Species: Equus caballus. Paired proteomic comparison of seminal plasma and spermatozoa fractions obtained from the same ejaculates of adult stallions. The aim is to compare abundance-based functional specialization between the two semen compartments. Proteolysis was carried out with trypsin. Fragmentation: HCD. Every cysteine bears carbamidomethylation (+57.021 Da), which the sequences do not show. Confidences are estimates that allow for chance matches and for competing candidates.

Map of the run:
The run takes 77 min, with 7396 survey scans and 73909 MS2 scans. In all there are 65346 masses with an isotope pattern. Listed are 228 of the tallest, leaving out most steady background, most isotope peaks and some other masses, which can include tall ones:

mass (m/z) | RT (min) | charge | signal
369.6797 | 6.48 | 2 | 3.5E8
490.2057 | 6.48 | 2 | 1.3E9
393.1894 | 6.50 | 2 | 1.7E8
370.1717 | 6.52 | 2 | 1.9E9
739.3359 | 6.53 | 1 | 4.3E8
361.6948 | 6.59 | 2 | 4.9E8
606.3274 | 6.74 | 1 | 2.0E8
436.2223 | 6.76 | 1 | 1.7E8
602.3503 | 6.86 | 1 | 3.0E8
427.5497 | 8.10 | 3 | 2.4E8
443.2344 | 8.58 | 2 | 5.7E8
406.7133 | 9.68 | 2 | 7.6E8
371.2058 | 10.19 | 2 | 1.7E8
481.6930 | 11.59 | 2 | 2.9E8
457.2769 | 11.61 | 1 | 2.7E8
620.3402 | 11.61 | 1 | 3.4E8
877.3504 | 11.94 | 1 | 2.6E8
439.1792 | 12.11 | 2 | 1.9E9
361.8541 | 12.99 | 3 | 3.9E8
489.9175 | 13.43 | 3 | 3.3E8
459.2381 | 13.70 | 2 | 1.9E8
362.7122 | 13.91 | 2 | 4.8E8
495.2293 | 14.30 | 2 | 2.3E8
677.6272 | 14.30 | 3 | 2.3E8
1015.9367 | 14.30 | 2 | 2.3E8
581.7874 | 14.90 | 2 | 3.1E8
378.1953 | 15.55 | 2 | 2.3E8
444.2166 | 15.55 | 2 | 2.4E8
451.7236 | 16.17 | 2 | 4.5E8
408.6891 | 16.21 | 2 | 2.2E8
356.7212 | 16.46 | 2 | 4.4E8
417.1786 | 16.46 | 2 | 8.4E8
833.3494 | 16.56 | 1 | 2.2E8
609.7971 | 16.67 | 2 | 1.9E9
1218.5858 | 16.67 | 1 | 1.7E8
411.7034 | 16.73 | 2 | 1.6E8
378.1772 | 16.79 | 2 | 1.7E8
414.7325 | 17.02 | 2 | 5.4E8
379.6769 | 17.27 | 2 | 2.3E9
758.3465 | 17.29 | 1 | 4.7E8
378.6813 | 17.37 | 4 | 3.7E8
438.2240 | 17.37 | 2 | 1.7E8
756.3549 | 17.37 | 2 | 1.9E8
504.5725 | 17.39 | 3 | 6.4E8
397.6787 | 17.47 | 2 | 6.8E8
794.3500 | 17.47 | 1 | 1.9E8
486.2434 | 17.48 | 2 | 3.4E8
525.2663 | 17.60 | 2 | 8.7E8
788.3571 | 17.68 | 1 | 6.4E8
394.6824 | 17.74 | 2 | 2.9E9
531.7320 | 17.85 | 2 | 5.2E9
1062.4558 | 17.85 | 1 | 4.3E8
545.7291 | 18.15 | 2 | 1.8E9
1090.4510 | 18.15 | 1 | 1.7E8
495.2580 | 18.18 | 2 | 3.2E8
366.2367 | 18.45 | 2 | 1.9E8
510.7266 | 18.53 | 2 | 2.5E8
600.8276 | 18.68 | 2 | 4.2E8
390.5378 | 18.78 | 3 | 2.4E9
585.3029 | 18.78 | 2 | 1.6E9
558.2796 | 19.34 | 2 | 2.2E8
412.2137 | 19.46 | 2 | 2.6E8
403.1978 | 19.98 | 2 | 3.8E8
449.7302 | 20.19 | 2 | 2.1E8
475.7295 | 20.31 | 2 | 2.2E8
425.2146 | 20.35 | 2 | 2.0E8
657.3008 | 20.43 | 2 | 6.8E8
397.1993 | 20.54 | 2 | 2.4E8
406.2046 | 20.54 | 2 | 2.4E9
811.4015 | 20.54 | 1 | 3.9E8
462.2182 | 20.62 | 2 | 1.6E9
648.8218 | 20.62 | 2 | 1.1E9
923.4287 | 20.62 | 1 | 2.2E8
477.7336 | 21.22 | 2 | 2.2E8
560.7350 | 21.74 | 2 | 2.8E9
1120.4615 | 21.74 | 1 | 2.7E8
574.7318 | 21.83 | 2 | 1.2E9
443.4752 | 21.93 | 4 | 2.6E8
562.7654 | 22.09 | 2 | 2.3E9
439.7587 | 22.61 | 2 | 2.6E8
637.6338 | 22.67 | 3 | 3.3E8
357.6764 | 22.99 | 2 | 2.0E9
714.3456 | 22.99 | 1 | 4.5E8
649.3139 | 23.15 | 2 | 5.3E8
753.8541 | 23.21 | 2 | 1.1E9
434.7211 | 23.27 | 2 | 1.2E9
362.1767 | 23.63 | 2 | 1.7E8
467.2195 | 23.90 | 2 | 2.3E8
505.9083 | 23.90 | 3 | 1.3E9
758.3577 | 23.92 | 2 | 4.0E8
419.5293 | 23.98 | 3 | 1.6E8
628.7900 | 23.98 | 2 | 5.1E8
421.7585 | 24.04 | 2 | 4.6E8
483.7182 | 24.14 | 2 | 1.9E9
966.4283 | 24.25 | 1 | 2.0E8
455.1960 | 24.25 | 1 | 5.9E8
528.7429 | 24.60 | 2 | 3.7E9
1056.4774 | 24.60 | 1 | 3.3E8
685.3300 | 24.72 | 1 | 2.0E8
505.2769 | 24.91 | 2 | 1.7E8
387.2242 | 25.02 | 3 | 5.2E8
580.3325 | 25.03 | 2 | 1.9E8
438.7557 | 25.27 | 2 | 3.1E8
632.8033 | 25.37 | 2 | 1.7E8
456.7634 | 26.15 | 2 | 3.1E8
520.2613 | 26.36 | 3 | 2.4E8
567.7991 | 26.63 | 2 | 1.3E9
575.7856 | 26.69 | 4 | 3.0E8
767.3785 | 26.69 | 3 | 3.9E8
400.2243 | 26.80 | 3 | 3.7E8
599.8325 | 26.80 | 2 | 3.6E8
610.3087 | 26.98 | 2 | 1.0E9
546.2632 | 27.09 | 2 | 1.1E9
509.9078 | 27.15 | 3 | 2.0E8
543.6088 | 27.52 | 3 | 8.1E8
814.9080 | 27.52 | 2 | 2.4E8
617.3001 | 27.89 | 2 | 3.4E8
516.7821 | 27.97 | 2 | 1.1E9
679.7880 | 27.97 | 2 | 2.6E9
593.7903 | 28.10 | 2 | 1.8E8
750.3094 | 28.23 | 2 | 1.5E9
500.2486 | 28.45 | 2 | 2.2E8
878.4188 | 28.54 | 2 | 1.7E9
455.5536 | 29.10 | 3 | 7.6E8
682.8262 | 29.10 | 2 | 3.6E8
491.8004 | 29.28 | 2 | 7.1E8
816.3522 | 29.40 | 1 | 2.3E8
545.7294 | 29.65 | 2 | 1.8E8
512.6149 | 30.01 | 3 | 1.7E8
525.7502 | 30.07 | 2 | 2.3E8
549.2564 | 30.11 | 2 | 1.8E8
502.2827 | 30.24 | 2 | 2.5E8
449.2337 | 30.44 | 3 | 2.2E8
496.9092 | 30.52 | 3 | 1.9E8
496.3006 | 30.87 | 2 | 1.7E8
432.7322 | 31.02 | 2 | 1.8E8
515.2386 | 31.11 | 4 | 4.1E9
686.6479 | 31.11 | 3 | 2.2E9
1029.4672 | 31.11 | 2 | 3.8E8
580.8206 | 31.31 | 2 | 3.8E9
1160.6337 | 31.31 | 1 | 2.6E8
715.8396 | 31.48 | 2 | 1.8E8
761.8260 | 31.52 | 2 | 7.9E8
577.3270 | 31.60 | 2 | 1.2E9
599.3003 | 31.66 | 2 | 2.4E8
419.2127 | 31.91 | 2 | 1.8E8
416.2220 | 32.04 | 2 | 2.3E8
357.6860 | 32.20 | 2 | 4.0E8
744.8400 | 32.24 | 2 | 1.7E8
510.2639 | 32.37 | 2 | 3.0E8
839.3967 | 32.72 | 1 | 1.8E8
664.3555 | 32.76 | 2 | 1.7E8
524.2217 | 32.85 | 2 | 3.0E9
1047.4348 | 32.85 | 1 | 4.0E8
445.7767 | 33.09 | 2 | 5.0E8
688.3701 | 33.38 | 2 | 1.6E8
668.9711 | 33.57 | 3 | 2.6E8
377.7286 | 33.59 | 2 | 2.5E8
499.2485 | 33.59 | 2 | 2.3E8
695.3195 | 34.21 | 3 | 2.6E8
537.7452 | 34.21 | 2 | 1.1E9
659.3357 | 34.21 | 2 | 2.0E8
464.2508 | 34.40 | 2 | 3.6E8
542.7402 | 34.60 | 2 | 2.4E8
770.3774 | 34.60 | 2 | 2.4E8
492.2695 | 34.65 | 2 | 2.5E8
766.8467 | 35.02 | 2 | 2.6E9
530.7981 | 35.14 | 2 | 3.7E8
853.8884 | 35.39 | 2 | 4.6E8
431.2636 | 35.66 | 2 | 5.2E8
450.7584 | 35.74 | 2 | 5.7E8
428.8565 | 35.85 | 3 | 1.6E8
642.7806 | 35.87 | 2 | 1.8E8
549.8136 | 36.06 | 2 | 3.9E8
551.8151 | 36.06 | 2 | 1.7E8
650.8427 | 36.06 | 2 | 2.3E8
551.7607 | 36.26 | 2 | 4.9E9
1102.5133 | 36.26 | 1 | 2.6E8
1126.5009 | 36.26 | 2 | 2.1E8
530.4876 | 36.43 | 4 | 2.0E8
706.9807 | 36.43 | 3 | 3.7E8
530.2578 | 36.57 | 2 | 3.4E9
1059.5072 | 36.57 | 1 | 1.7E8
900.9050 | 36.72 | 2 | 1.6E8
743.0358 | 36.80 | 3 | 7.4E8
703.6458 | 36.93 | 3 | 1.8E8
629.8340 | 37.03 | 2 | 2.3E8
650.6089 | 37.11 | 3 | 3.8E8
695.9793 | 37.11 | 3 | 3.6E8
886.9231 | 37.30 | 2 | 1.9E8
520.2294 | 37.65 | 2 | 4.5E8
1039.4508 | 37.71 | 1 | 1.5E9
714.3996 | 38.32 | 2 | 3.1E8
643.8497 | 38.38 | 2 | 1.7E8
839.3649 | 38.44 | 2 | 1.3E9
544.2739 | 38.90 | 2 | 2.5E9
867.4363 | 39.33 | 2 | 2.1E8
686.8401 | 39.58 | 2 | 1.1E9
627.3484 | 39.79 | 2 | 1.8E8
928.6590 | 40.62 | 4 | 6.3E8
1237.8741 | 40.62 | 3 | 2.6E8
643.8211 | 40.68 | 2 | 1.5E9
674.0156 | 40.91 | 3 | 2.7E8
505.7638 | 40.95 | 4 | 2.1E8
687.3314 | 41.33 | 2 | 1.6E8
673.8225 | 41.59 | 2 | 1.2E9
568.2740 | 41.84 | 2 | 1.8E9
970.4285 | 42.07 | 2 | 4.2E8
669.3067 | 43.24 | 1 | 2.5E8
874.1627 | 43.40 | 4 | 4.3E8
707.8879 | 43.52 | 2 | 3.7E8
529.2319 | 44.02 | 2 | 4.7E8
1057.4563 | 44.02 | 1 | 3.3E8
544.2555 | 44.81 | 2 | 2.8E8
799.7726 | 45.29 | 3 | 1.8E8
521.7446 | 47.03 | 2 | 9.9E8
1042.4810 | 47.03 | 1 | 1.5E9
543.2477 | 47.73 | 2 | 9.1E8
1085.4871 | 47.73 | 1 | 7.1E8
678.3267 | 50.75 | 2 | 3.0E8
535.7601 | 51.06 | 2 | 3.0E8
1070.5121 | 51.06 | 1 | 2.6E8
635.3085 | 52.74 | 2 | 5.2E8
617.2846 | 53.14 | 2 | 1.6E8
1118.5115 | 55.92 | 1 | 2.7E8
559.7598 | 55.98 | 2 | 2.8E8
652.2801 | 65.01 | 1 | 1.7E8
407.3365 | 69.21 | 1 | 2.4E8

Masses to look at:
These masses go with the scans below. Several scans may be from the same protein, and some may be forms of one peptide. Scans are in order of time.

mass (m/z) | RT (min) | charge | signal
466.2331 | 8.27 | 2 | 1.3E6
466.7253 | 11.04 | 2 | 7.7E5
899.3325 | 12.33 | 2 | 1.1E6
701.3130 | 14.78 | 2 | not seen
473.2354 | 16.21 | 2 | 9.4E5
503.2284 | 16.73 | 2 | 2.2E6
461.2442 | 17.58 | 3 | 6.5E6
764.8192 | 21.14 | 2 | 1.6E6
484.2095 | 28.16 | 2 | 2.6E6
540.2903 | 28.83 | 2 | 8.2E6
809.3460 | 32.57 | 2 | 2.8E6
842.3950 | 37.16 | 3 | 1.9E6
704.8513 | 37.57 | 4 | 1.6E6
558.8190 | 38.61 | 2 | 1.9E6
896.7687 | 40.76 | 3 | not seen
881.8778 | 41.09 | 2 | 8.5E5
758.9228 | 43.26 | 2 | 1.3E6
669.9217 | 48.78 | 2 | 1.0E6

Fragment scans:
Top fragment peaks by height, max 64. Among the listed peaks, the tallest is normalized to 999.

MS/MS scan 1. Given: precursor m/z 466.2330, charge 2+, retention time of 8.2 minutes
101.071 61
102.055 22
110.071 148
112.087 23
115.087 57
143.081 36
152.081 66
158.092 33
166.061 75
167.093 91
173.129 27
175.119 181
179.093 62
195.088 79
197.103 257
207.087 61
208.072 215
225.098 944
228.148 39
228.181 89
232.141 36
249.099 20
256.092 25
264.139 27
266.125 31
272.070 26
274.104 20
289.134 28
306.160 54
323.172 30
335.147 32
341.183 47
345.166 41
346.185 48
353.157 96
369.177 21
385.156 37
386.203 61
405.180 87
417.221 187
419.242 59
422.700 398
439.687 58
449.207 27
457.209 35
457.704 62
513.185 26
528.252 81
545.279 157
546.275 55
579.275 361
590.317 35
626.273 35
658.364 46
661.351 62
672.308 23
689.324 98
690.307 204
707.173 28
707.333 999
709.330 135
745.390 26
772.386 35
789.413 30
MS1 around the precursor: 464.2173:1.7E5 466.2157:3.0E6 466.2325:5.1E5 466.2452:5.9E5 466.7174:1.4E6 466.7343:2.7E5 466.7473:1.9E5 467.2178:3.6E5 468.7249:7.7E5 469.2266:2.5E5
Interpretation: EGSLQANGR
P(correct): 0.90
Alternative assignments: none
From: Ceruloplasmin (CP, F6PQ46)
Peaks accounted for: 101.071 = Imm-Q, 102.055 = a1, 112.087 = Imm-R-NH3, 158.092 = y1-NH3, 175.119 = y1, 232.141 = y2, 256.092 = b3-H2O, 274.104 = b3, 346.185 = y3, 369.177 = b4-H2O, 417.221 = y4, 528.252 = y5-NH3, 545.279 = y5, 658.364 = y6, 745.390 = y7
Probably co-isolated: SHQCLMR (2+), giving 225.098 = b2, 306.160 = y2, 353.157 = b3, 419.242 = y3, 513.185 = b4, 579.275 = y4, 626.273 = b5, 707.333 = y5

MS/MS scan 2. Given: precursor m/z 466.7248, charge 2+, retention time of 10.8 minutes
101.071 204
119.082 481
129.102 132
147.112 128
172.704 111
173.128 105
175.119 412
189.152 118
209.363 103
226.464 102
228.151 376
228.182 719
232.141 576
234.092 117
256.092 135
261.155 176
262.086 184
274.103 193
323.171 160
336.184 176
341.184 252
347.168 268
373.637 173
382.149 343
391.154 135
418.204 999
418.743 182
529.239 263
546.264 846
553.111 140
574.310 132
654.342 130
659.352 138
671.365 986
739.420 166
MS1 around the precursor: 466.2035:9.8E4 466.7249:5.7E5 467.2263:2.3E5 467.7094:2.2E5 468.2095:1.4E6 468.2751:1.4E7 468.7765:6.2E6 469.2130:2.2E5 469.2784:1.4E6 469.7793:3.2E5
Against scan 1, this peptide measures about 0.98 Da heavier. Shared peaks include that scan's b3, y1 and y2. Shifted by that mass: scan 1's y3 to 347.168, y4 to 418.204, y5 to 546.264, y6 to 659.352.
Interpretation: EGSLQAN[Deamidated]GR
P(correct): 0.99
Alternative assignments: none
From: Ceruloplasmin (CP, F6PQ46)
Peaks accounted for: 101.071 = Imm-Q, 175.119 = y1, 232.141 = y2, 256.092 = b3-H2O, 274.103 = b3, 347.168 = y3, 418.204 = y4, 529.239 = y5-NH3, 546.264 = y5, 659.352 = y6

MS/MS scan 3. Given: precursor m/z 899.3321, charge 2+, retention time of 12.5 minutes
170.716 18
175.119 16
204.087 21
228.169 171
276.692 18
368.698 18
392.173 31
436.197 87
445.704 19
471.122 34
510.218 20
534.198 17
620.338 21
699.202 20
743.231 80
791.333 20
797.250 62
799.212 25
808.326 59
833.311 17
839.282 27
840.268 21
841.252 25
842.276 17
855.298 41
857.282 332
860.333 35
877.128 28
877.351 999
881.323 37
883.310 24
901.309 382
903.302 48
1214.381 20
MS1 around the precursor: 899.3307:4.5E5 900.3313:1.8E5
Interpretation: unknown

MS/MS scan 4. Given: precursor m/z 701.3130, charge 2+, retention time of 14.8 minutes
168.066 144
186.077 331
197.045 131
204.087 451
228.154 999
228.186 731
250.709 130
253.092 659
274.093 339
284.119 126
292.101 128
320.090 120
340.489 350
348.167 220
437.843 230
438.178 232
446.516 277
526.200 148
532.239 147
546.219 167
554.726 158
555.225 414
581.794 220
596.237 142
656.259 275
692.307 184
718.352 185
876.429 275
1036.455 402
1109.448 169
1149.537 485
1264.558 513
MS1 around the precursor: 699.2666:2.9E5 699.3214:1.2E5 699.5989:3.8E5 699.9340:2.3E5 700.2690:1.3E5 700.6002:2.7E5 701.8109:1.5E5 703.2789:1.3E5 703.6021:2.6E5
Interpretation: HDLCSAAQENTR
P(correct): 0.90
Alternative assignments: none
From: Stanniocalcin-2 (STC2, F6YPR7)
Peaks accounted for: 253.092 = b2, 348.167 = b3-H2O, 526.200 = b4, 554.726 = b10-H2O++, 555.225 = b10-NH3++, 692.307 = precursor-H2O++, 718.352 = y6, 876.429 = y8, 1036.455 = y9, 1109.448 = b10-NH3, 1149.537 = y10, 1264.558 = y11

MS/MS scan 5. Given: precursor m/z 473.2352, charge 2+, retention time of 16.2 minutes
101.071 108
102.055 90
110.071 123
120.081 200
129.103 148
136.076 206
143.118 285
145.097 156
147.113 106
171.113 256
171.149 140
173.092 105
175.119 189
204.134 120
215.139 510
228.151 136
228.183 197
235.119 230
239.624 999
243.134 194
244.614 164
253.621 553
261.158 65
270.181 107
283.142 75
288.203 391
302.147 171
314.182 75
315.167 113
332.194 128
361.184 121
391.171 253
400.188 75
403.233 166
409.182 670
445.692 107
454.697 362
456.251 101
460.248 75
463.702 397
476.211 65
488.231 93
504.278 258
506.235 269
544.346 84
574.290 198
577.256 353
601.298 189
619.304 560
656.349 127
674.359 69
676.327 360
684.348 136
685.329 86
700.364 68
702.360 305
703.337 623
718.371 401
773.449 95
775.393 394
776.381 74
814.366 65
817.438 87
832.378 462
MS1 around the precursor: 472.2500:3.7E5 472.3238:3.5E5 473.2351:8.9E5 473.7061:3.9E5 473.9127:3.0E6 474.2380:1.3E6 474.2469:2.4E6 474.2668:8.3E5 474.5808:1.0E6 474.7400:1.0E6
Interpretation: IEENGDLR
P(correct): 0.99
Alternative assignments: none
From: Lipocalin 9 (LCN9, F7AXE4)
Peaks accounted for: 102.055 = Imm-E, 175.119 = y1, 215.139 = a2, 243.134 = b2, 288.203 = y2, 403.233 = y3, 460.248 = y4, 574.290 = y5, 685.329 = y6-H2O, 703.337 = y6, 814.366 = y7-H2O, 832.378 = y7

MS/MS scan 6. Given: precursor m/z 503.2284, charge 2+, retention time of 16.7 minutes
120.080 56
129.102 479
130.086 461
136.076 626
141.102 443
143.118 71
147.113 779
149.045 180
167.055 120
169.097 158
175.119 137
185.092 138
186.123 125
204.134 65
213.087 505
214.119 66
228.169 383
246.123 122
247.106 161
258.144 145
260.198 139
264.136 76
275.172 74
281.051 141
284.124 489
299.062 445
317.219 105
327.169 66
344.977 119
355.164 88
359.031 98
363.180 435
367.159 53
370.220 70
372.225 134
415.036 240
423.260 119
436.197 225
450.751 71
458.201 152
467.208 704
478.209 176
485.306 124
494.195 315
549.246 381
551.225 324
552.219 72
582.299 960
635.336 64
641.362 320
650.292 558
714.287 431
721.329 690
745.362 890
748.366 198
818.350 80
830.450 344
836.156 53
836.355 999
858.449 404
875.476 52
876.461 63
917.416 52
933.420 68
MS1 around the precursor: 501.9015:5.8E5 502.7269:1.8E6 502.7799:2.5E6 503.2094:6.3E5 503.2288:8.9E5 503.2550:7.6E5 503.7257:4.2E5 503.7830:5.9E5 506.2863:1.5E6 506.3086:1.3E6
Interpretation: APDATADMGR picked at isotope +1
P(correct): 0.90
Alternative assignments: none
From: alpha-mannosidase (MAN2C1, F6YTG8)
Peaks accounted for: 141.102 = a2, 169.097 = b2, 175.119 = y1, 284.124 = b3, 327.169 = a4, 355.164 = b4, 363.180 = y3, 458.201 = y9-H2O++, 467.208 = y9++, 478.209 = y4, 549.246 = y5, 650.292 = y6, 721.329 = y7, 818.350 = y8-H2O, 836.355 = y8

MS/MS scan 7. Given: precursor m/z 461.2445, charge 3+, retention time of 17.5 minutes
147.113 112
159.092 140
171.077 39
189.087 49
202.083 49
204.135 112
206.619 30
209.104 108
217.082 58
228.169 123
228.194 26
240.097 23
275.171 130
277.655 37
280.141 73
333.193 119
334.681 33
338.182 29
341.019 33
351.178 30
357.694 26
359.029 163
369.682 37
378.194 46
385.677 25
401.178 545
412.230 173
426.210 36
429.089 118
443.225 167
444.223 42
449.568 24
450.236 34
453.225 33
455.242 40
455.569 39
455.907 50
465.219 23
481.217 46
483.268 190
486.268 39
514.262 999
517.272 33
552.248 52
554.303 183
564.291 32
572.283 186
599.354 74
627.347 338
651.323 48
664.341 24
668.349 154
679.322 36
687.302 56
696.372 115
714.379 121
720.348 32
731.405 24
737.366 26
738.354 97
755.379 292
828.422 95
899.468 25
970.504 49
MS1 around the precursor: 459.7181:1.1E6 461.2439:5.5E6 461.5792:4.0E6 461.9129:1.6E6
Interpretation: REDLLSNAAHAGK
P(correct): 0.99
Alternative assignments: none
From: 4-aminobutyrate aminotransferase, mitochondrial (ABAT, A0A5F5PIM6)
Peaks accounted for: 147.113 = y1, 202.083 = internal SN, 204.135 = y2, 206.619 = y4++, 209.104 = internal AH, 275.171 = y3, 277.655 = y6++, 280.141 = internal AAH, 334.681 = y7++, 351.178 = internal AAHA, 357.694 = b6++, 369.682 = y8-NH3++, 378.194 = y8++, 401.178 = b3, 412.230 = y4, 450.236 = b8++, 455.242 = precursor-H2O+++, 455.569 = precursor-NH3+++, 455.907 = precursor-NH3+++ isotope, 483.268 = y5, 486.268 = a4, 514.262 = b4, 554.303 = y6, 599.354 = a5, 627.347 = b5, 651.323 = y7-NH3, 668.349 = y7, 696.372 = b6-H2O, 714.379 = b6, 737.366 = y8-H2O, 738.354 = y8-NH3, 755.379 = y8, 828.422 = b7, 970.504 = b9

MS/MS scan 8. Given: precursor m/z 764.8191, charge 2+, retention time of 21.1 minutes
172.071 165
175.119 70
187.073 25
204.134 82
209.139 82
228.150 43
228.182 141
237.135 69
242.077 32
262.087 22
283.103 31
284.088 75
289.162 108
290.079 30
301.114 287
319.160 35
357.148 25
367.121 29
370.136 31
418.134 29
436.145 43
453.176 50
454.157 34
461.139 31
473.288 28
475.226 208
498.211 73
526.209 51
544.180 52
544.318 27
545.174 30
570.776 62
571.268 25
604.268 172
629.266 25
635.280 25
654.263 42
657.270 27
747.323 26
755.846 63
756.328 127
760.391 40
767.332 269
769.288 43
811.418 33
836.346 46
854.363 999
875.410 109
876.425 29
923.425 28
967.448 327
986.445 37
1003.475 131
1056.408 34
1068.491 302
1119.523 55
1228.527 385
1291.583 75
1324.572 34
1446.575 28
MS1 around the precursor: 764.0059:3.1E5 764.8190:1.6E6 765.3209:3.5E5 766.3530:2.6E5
Interpretation: NGECTISYEGENR
P(correct): 0.99
Alternative assignments: none
From: Lipocalin 9 (LCN9, F7AXE4)
Peaks accounted for: 172.071 = b2, 175.119 = y1, 187.073 = internal GE, 262.087 = internal CT, 283.103 = b3-H2O, 284.088 = b3-NH3, 289.162 = y2, 290.079 = internal EC, 301.114 = b3, 475.226 = y4, 544.180 = b5-H2O, 604.268 = y5, 657.270 = b6-H2O, 767.332 = y6, 836.346 = y7-H2O, 854.363 = y7, 967.448 = y8, 1068.491 = y9, 1228.527 = y10

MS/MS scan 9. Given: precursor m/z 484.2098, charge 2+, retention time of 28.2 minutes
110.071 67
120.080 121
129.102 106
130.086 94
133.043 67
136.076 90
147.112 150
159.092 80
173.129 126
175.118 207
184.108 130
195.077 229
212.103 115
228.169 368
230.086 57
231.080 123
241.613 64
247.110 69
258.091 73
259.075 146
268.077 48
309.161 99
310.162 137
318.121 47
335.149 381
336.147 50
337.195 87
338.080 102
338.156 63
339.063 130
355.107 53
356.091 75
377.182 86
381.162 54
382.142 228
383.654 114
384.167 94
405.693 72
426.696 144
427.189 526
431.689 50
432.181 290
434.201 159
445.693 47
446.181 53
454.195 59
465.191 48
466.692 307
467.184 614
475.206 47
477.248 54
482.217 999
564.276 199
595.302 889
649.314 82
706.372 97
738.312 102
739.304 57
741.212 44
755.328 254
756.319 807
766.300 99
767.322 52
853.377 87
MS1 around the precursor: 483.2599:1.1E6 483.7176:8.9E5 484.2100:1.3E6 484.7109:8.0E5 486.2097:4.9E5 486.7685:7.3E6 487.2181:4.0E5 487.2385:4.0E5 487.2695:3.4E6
Interpretation: unassigned

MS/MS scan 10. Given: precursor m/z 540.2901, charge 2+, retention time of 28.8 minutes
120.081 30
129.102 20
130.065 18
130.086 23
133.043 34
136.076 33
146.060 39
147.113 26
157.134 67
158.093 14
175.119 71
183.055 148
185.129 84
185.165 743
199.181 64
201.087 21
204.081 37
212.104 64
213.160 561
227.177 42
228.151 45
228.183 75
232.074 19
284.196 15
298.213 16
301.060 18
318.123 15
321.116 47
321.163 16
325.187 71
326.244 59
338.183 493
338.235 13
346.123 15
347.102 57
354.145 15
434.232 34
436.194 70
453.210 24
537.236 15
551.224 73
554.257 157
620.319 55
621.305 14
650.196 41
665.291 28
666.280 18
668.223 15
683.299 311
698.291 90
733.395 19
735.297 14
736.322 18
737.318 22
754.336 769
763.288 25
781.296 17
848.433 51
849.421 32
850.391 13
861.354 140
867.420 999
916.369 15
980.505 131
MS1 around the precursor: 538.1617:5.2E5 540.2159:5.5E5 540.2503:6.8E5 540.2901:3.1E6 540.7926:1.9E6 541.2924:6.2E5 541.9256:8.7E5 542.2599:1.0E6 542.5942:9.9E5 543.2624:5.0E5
Interpretation: VLLAETDYR
P(correct): 0.99
Alternative assignments: none
From: Lipocalin 9 (LCN9, F7AXE4)
Peaks accounted for: 136.076 = Imm-Y, 157.134 = internal LA-CO, 158.093 = y1-NH3, 175.119 = y1, 185.129 = internal LA, 185.165 = a2, 199.181 = internal LL-CO, 201.087 = internal AE, 213.160 = b2, 227.177 = internal LL, 298.213 = internal LLA, 326.244 = b3, 338.183 = y2, 346.123 = internal ETD, 453.210 = y3, 537.236 = y4-NH3, 554.257 = y4, 665.291 = y5-H2O, 666.280 = y5-NH3, 683.299 = y5, 736.322 = y6-H2O, 754.336 = y6, 850.391 = y7-NH3, 867.420 = y7, 980.505 = y8

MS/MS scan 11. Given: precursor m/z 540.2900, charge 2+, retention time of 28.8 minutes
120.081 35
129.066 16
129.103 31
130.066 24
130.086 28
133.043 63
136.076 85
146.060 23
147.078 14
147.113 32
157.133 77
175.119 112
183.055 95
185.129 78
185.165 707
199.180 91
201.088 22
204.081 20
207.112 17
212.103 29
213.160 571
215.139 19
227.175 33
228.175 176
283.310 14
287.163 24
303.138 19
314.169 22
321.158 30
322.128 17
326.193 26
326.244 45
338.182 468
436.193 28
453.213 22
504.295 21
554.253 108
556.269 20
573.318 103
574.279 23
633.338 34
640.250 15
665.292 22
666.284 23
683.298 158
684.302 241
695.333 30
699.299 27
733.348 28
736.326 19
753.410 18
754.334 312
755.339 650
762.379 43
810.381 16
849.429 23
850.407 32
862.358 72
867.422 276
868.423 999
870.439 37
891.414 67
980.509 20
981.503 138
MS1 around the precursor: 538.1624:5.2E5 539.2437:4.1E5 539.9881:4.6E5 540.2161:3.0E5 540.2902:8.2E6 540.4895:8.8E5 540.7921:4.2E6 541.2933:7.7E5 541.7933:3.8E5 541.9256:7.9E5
Same precursor as scan 10 and at about the same time. Recurring here: that scan's y1, y2, y3, y4, y5, y6, y7 and y8.
Interpretation: VLLAETDYR
P(correct): 0.99
Alternative assignments: none
From: Lipocalin 9 (LCN9, F7AXE4)
Peaks accounted for: 136.076 = Imm-Y, 157.133 = internal LA-CO, 175.119 = y1, 185.129 = internal LA, 185.165 = a2, 199.180 = internal LL-CO, 201.088 = internal AE, 213.160 = b2, 227.175 = internal LL, 314.169 = internal LAE, 321.158 = y2-NH3, 326.244 = b3, 338.182 = y2, 453.213 = y3, 554.253 = y4, 665.292 = y5-H2O, 683.298 = y5, 736.326 = y6-H2O, 754.334 = y6, 867.422 = y7, 980.509 = y8

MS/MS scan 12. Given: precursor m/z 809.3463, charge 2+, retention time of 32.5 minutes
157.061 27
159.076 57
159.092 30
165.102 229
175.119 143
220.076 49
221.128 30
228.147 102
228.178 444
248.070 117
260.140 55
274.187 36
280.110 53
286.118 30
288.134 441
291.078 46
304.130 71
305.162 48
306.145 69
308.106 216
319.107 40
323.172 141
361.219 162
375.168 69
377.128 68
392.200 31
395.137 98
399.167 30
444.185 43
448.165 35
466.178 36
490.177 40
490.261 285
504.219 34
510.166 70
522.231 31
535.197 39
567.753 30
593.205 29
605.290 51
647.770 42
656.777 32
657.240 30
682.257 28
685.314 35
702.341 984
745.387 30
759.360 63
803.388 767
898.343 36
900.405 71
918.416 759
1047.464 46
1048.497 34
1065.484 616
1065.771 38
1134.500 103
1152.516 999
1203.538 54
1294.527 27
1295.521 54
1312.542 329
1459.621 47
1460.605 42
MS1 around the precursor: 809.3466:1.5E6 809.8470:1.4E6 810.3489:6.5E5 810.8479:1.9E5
Interpretation: GTFCSFDTPDESVR
P(correct): 0.99
Alternative assignments: none
From: 4-aminobutyrate aminotransferase, mitochondrial (ABAT, A0A5F5PIM6)
Peaks accounted for: 159.076 = b2, 175.119 = y1, 220.076 = internal CS-CO, 248.070 = internal CS, 274.187 = y2, 280.110 = internal FC-CO, 288.134 = b3-H2O, 306.145 = b3, 308.106 = internal FC, 361.219 = y3, 377.128 = internal FCS-H2O, 395.137 = internal FCS, 448.165 = b4-H2O, 466.178 = b4, 490.261 = y4, 510.166 = internal CSFD, 535.197 = b5-H2O, 567.753 = y10-H2O++, 605.290 = y5, 647.770 = y11-H2O++, 656.777 = y11++, 682.257 = b6-H2O, 685.314 = y6-NH3, 702.341 = y6, 803.388 = y7, 898.343 = b8-H2O, 900.405 = y8-H2O, 918.416 = y8, 1047.464 = y9-H2O, 1065.484 = y9, 1134.500 = y10-H2O, 1152.516 = y10, 1294.527 = y11-H2O, 1295.521 = y11-NH3, 1312.542 = y11, 1459.621 = y12

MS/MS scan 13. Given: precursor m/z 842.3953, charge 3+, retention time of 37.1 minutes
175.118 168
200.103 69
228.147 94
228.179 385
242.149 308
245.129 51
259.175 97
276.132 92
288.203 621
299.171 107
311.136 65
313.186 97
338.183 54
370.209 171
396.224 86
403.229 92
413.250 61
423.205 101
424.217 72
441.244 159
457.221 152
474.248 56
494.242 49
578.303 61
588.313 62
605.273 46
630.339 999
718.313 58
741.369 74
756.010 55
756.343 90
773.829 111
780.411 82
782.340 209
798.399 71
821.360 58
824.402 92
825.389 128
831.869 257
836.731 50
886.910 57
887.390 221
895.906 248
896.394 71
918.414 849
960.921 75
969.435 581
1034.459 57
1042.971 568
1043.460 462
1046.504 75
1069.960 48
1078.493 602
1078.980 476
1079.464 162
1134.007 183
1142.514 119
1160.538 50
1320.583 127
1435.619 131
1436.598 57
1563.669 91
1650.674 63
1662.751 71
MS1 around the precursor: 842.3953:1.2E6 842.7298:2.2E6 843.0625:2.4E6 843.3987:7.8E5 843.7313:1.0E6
Interpretation: AGLQAFFQVQDCNKPSSEDDIR
P(correct): 0.99
Alternative assignments: none
From: Ceruloplasmin (CP, F6PQ46)
Peaks accounted for: 175.118 = y1, 200.103 = internal QA, 242.149 = b3, 276.132 = internal FQ, 288.203 = y2, 299.171 = internal GLQ, 313.186 = internal LQA, 370.209 = b4, 403.229 = y3, 413.250 = a5, 423.205 = internal FFQ, 424.217 = b5-NH3, 441.244 = b5, 494.242 = internal QAFF, 588.313 = b6, 718.313 = y12++, 773.829 = y13-NH3++, 782.340 = y13++, 821.360 = y7, 831.869 = y14++, 836.731 = precursor-NH3+++, 886.910 = y15-H2O++, 887.390 = y15-NH3++, 895.906 = y15++, 918.414 = y8, 960.921 = y16-NH3++, 969.435 = y16++, 1034.459 = y17-NH3++, 1042.971 = y17++, 1046.504 = y9, 1069.960 = y18-NH3++, 1078.493 = y18++, 1134.007 = y19-NH3++, 1142.514 = y19++, 1160.538 = y10, 1320.583 = y11, 1435.619 = y12, 1563.669 = y13, 1662.751 = y14

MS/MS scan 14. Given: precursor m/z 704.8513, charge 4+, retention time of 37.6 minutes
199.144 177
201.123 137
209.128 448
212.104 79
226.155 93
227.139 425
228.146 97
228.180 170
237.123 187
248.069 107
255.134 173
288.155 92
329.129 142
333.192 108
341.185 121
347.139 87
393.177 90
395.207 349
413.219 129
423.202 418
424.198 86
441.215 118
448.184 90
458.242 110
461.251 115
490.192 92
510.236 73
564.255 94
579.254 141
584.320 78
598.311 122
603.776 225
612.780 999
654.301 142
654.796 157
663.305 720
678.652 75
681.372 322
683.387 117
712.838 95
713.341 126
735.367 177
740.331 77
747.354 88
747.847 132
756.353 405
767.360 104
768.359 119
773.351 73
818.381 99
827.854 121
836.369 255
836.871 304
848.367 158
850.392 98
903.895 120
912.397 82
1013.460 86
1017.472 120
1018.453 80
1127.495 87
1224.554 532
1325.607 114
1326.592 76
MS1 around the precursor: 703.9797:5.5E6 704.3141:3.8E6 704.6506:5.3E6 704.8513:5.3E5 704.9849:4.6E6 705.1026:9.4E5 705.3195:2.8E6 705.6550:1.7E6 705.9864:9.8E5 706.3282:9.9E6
Interpretation: TVAGIIVEPIQSEGGDNHATDDFFRK
P(correct): 0.60
Alternative assignments: none
From: 4-aminobutyrate aminotransferase, mitochondrial (ABAT, A0A5F5PIM6), if the peptide is right
Peaks accounted for: 201.123 = b2, 678.652 = y18+++, 740.331 = y13++, 848.367 = y15++, 903.895 = y16-NH3++, 912.397 = y16++, 1017.472 = y18++

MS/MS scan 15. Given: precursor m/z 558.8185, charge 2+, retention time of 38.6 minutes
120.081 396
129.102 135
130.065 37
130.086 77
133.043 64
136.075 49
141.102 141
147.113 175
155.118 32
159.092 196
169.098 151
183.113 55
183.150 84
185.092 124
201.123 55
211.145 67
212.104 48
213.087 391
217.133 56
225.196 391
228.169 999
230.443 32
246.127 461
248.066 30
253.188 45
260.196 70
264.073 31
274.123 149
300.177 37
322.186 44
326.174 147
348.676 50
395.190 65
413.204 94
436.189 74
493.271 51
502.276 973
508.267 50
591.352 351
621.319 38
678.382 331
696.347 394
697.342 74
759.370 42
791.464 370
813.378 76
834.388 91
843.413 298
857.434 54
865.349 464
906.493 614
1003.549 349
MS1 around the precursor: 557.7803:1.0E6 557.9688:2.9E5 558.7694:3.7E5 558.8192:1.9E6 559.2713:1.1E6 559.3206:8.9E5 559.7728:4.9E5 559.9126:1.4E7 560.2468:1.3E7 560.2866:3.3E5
Interpretation: IPDLSPSFLK
P(correct): 0.99
Alternative assignments: none
From: Lipocalin 9 (LCN9, F7AXE4)
Peaks accounted for: 120.081 = Imm-F, 129.102 = y1-H2O, 130.086 = y1-NH3, 147.113 = y1, 183.113 = internal LS-H2O, 183.150 = a2, 185.092 = internal SP, 201.123 = internal LS, 211.145 = b2, 213.087 = internal PD, 260.196 = y2, 326.174 = b3, 413.204 = internal PDLS, 493.271 = y9-H2O++, 502.276 = y9++, 591.352 = y5, 678.382 = y6, 791.464 = y7, 857.434 = b8, 906.493 = y8, 1003.549 = y9

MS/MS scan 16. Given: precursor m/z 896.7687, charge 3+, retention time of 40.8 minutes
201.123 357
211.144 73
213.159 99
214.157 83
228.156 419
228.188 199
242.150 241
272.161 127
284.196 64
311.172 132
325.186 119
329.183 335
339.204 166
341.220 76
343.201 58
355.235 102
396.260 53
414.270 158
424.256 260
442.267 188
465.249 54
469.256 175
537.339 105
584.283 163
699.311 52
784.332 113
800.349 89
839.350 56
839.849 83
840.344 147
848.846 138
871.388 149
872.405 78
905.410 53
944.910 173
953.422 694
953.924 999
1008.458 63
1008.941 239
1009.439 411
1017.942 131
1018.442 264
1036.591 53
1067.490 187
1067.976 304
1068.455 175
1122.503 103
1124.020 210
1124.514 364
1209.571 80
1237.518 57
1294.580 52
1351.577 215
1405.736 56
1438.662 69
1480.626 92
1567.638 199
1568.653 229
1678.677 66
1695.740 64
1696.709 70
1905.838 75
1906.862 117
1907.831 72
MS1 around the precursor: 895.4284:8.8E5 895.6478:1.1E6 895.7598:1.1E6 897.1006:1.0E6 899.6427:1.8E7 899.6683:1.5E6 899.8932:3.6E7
Interpretation: TVAGIIVEPIQSEGGDNHATDDFFR
P(correct): 0.99
Alternative assignments: none
From: 4-aminobutyrate aminotransferase, mitochondrial (ABAT, A0A5F5PIM6)
Peaks accounted for: 201.123 = b2, 211.144 = internal PI, 213.159 = internal IV, 214.157 = internal IQ-CO, 242.150 = internal IQ, 272.161 = b3, 284.196 = internal GII, 311.172 = b4-H2O, 329.183 = b4, 339.204 = internal PIQ, 341.220 = internal VAGI, 355.235 = internal AGII, 414.270 = a5, 424.256 = b5-H2O, 442.267 = b5, 469.256 = y3, 537.339 = b6-H2O, 584.283 = y4, 699.311 = y5, 784.332 = y14++, 800.349 = y6, 839.350 = y15-H2O++, 839.849 = y15-NH3++, 840.344 = y15-NH3++ isotope, 871.388 = y7, 944.910 = y17-NH3++, 953.422 = y17++, 953.924 = y17++ isotope, 1008.458 = y8, 1008.941 = y18-H2O++, 1009.439 = y18-NH3++, 1017.942 = y18++, 1018.442 = y18++ isotope, 1067.490 = y19++, 1122.503 = y9, 1124.020 = y20++, 1124.514 = y20++ isotope, 1237.518 = y10, 1351.577 = y12, 1480.626 = y13, 1567.638 = y14, 1568.653 = y14 isotope, 1678.677 = y15-NH3, 1905.838 = y17

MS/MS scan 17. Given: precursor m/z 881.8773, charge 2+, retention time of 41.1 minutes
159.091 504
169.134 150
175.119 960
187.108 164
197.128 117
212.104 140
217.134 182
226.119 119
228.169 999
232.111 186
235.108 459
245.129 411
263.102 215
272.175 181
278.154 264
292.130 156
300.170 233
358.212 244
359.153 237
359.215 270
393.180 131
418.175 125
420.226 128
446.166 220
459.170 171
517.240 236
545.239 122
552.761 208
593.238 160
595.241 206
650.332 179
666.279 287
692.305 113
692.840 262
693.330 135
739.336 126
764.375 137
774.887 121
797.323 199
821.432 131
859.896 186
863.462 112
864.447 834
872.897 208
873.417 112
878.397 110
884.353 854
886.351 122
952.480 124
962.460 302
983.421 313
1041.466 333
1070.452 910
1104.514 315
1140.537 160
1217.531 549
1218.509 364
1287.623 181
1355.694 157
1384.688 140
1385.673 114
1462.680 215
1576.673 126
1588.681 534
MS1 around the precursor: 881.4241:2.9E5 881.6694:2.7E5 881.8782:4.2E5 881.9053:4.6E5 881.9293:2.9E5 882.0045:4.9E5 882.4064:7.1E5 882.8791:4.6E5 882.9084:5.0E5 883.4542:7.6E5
Interpretation: VSGDWFSVSMASDDMK picked at isotope +1
P(correct): 0.99
Alternative assignments: none
From: Lipocalin 9 (LCN9, F7AXE4)
Peaks accounted for: 159.091 = Imm-W, 187.108 = b2, 226.119 = b3-H2O, 278.154 = y2, 359.153 = b4, 393.180 = y3, 446.166 = internal SGDW, 517.240 = a5, 545.239 = b5, 595.241 = y5, 666.279 = y6, 692.305 = b6, 797.323 = y7, 878.397 = b8, 884.353 = y8, 983.421 = y9, 1070.452 = y10, 1217.531 = y11

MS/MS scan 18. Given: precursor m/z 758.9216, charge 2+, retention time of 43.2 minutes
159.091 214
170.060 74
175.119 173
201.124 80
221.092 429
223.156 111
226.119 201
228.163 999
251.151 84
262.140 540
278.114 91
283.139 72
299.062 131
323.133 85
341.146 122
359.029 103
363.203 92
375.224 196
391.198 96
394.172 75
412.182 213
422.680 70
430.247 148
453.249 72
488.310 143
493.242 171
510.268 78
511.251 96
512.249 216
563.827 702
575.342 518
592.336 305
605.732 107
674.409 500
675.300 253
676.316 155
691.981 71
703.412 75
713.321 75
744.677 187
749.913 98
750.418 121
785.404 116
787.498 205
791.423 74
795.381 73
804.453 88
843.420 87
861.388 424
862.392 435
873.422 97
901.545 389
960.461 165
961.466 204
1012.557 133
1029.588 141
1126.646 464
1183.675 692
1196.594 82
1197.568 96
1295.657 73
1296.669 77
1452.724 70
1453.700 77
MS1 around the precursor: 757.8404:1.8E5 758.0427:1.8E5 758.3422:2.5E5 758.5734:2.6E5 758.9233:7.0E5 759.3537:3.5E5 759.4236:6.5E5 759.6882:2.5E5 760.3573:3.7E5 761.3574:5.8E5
Interpretation: YGLGPQNIVSLIDK
P(correct): 0.99
Alternative assignments: none
From: Lipocalin 9 (LCN9, F7AXE4)
Peaks accounted for: 201.124 = internal SL, 221.092 = b2, 226.119 = internal PQ, 262.140 = y2, 283.139 = internal GPQ, 363.203 = a4, 375.224 = y3, 391.198 = b4, 453.249 = internal PQNI, 488.310 = y4, 563.827 = y10++, 575.342 = y5, 592.336 = y11++, 674.409 = y6, 713.321 = b7-NH3, 749.913 = precursor-H2O++, 750.418 = precursor-NH3++, 787.498 = y7, 901.545 = y8, 1012.557 = y9-NH3, 1029.588 = y9, 1126.646 = y10, 1183.675 = y11

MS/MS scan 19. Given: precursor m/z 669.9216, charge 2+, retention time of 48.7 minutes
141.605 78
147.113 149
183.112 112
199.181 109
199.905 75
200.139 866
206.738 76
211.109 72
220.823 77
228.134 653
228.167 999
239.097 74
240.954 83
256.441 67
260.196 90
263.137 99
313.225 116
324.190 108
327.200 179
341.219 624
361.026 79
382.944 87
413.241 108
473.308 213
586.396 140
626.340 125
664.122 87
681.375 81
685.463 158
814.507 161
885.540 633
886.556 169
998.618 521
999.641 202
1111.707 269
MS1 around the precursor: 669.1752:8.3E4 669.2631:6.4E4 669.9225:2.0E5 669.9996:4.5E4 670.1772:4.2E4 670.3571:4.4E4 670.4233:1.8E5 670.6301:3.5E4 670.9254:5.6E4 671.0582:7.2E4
Interpretation: NLLLAEVINVIK
P(correct): 0.99
Alternative assignments: none
From: 4-aminobutyrate aminotransferase, mitochondrial (ABAT, A0A5F5PIM6)
Peaks accounted for: 147.113 = y1, 200.139 = a2, 211.109 = b2-NH3, 228.134 = b2, 260.196 = y2, 313.225 = a3, 324.190 = b3-NH3, 327.200 = internal VIN, 341.219 = b3, 413.241 = internal LAEV, 473.308 = y4, 586.396 = y5, 685.463 = y6, 814.507 = y7, 885.540 = y8, 998.618 = y9, 1111.707 = y10

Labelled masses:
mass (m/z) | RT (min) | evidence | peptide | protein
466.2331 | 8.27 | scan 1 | EGSLQANGR | Ceruloplasmin (F6PQ46)
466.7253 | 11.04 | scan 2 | EGSLQAN[Deamidated]GR | Ceruloplasmin (F6PQ46)
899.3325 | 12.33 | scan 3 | unlabelled | -
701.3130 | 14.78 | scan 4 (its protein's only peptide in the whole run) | HDLCSAAQENTR | STC2 (rests on one peptide)
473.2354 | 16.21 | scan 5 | IEENGDLR | LCN9
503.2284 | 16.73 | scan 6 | APDATADMGR picked at isotope +1 | MAN2C1
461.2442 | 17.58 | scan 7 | REDLLSNAAHAGK | ABAT
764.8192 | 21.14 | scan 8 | NGECTISYEGENR | LCN9
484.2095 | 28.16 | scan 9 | unlabelled | -
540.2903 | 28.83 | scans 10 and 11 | VLLAETDYR | LCN9
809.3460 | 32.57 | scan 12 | GTFCSFDTPDESVR | ABAT
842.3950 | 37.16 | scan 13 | AGLQAFFQVQDCNKPSSEDDIR | Ceruloplasmin (F6PQ46)
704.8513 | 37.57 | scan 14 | TVAGIIVEPIQSEGGDNHATDDFFRK (uncertain) | ABAT, if the peptide is right
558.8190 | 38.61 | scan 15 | IPDLSPSFLK | LCN9
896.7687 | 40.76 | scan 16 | TVAGIIVEPIQSEGGDNHATDDFFR | ABAT
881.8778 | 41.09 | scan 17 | VSGDWFSVSMASDDMK picked at isotope +1 | LCN9
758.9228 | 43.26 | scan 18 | YGLGPQNIVSLIDK | LCN9
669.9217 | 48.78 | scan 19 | NLLLAEVINVIK | ABAT

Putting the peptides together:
- Scans 1, 2 and 13: 2 peptides of Ceruloplasmin (CP, F6PQ46). These scans cover residues 345-366 and 561-569 of its 1066 residues.
- Scans 5, 8, 10, 11, 15, 17 and 18: 6 peptides of Lipocalin 9 (LCN9, F7AXE4). These scans cover residues 33-48, 50-57, 96-117, 142-151 and 160-173 of its 178 residues.
- Scans 7, 12, 16 and 19: 4 peptides of 4-aminobutyrate aminotransferase, mitochondrial (ABAT, A0A5F5PIM6). These scans cover residues 286-310, 389-413 and 437-450 of its 603 residues. Scan 14 may belong here too.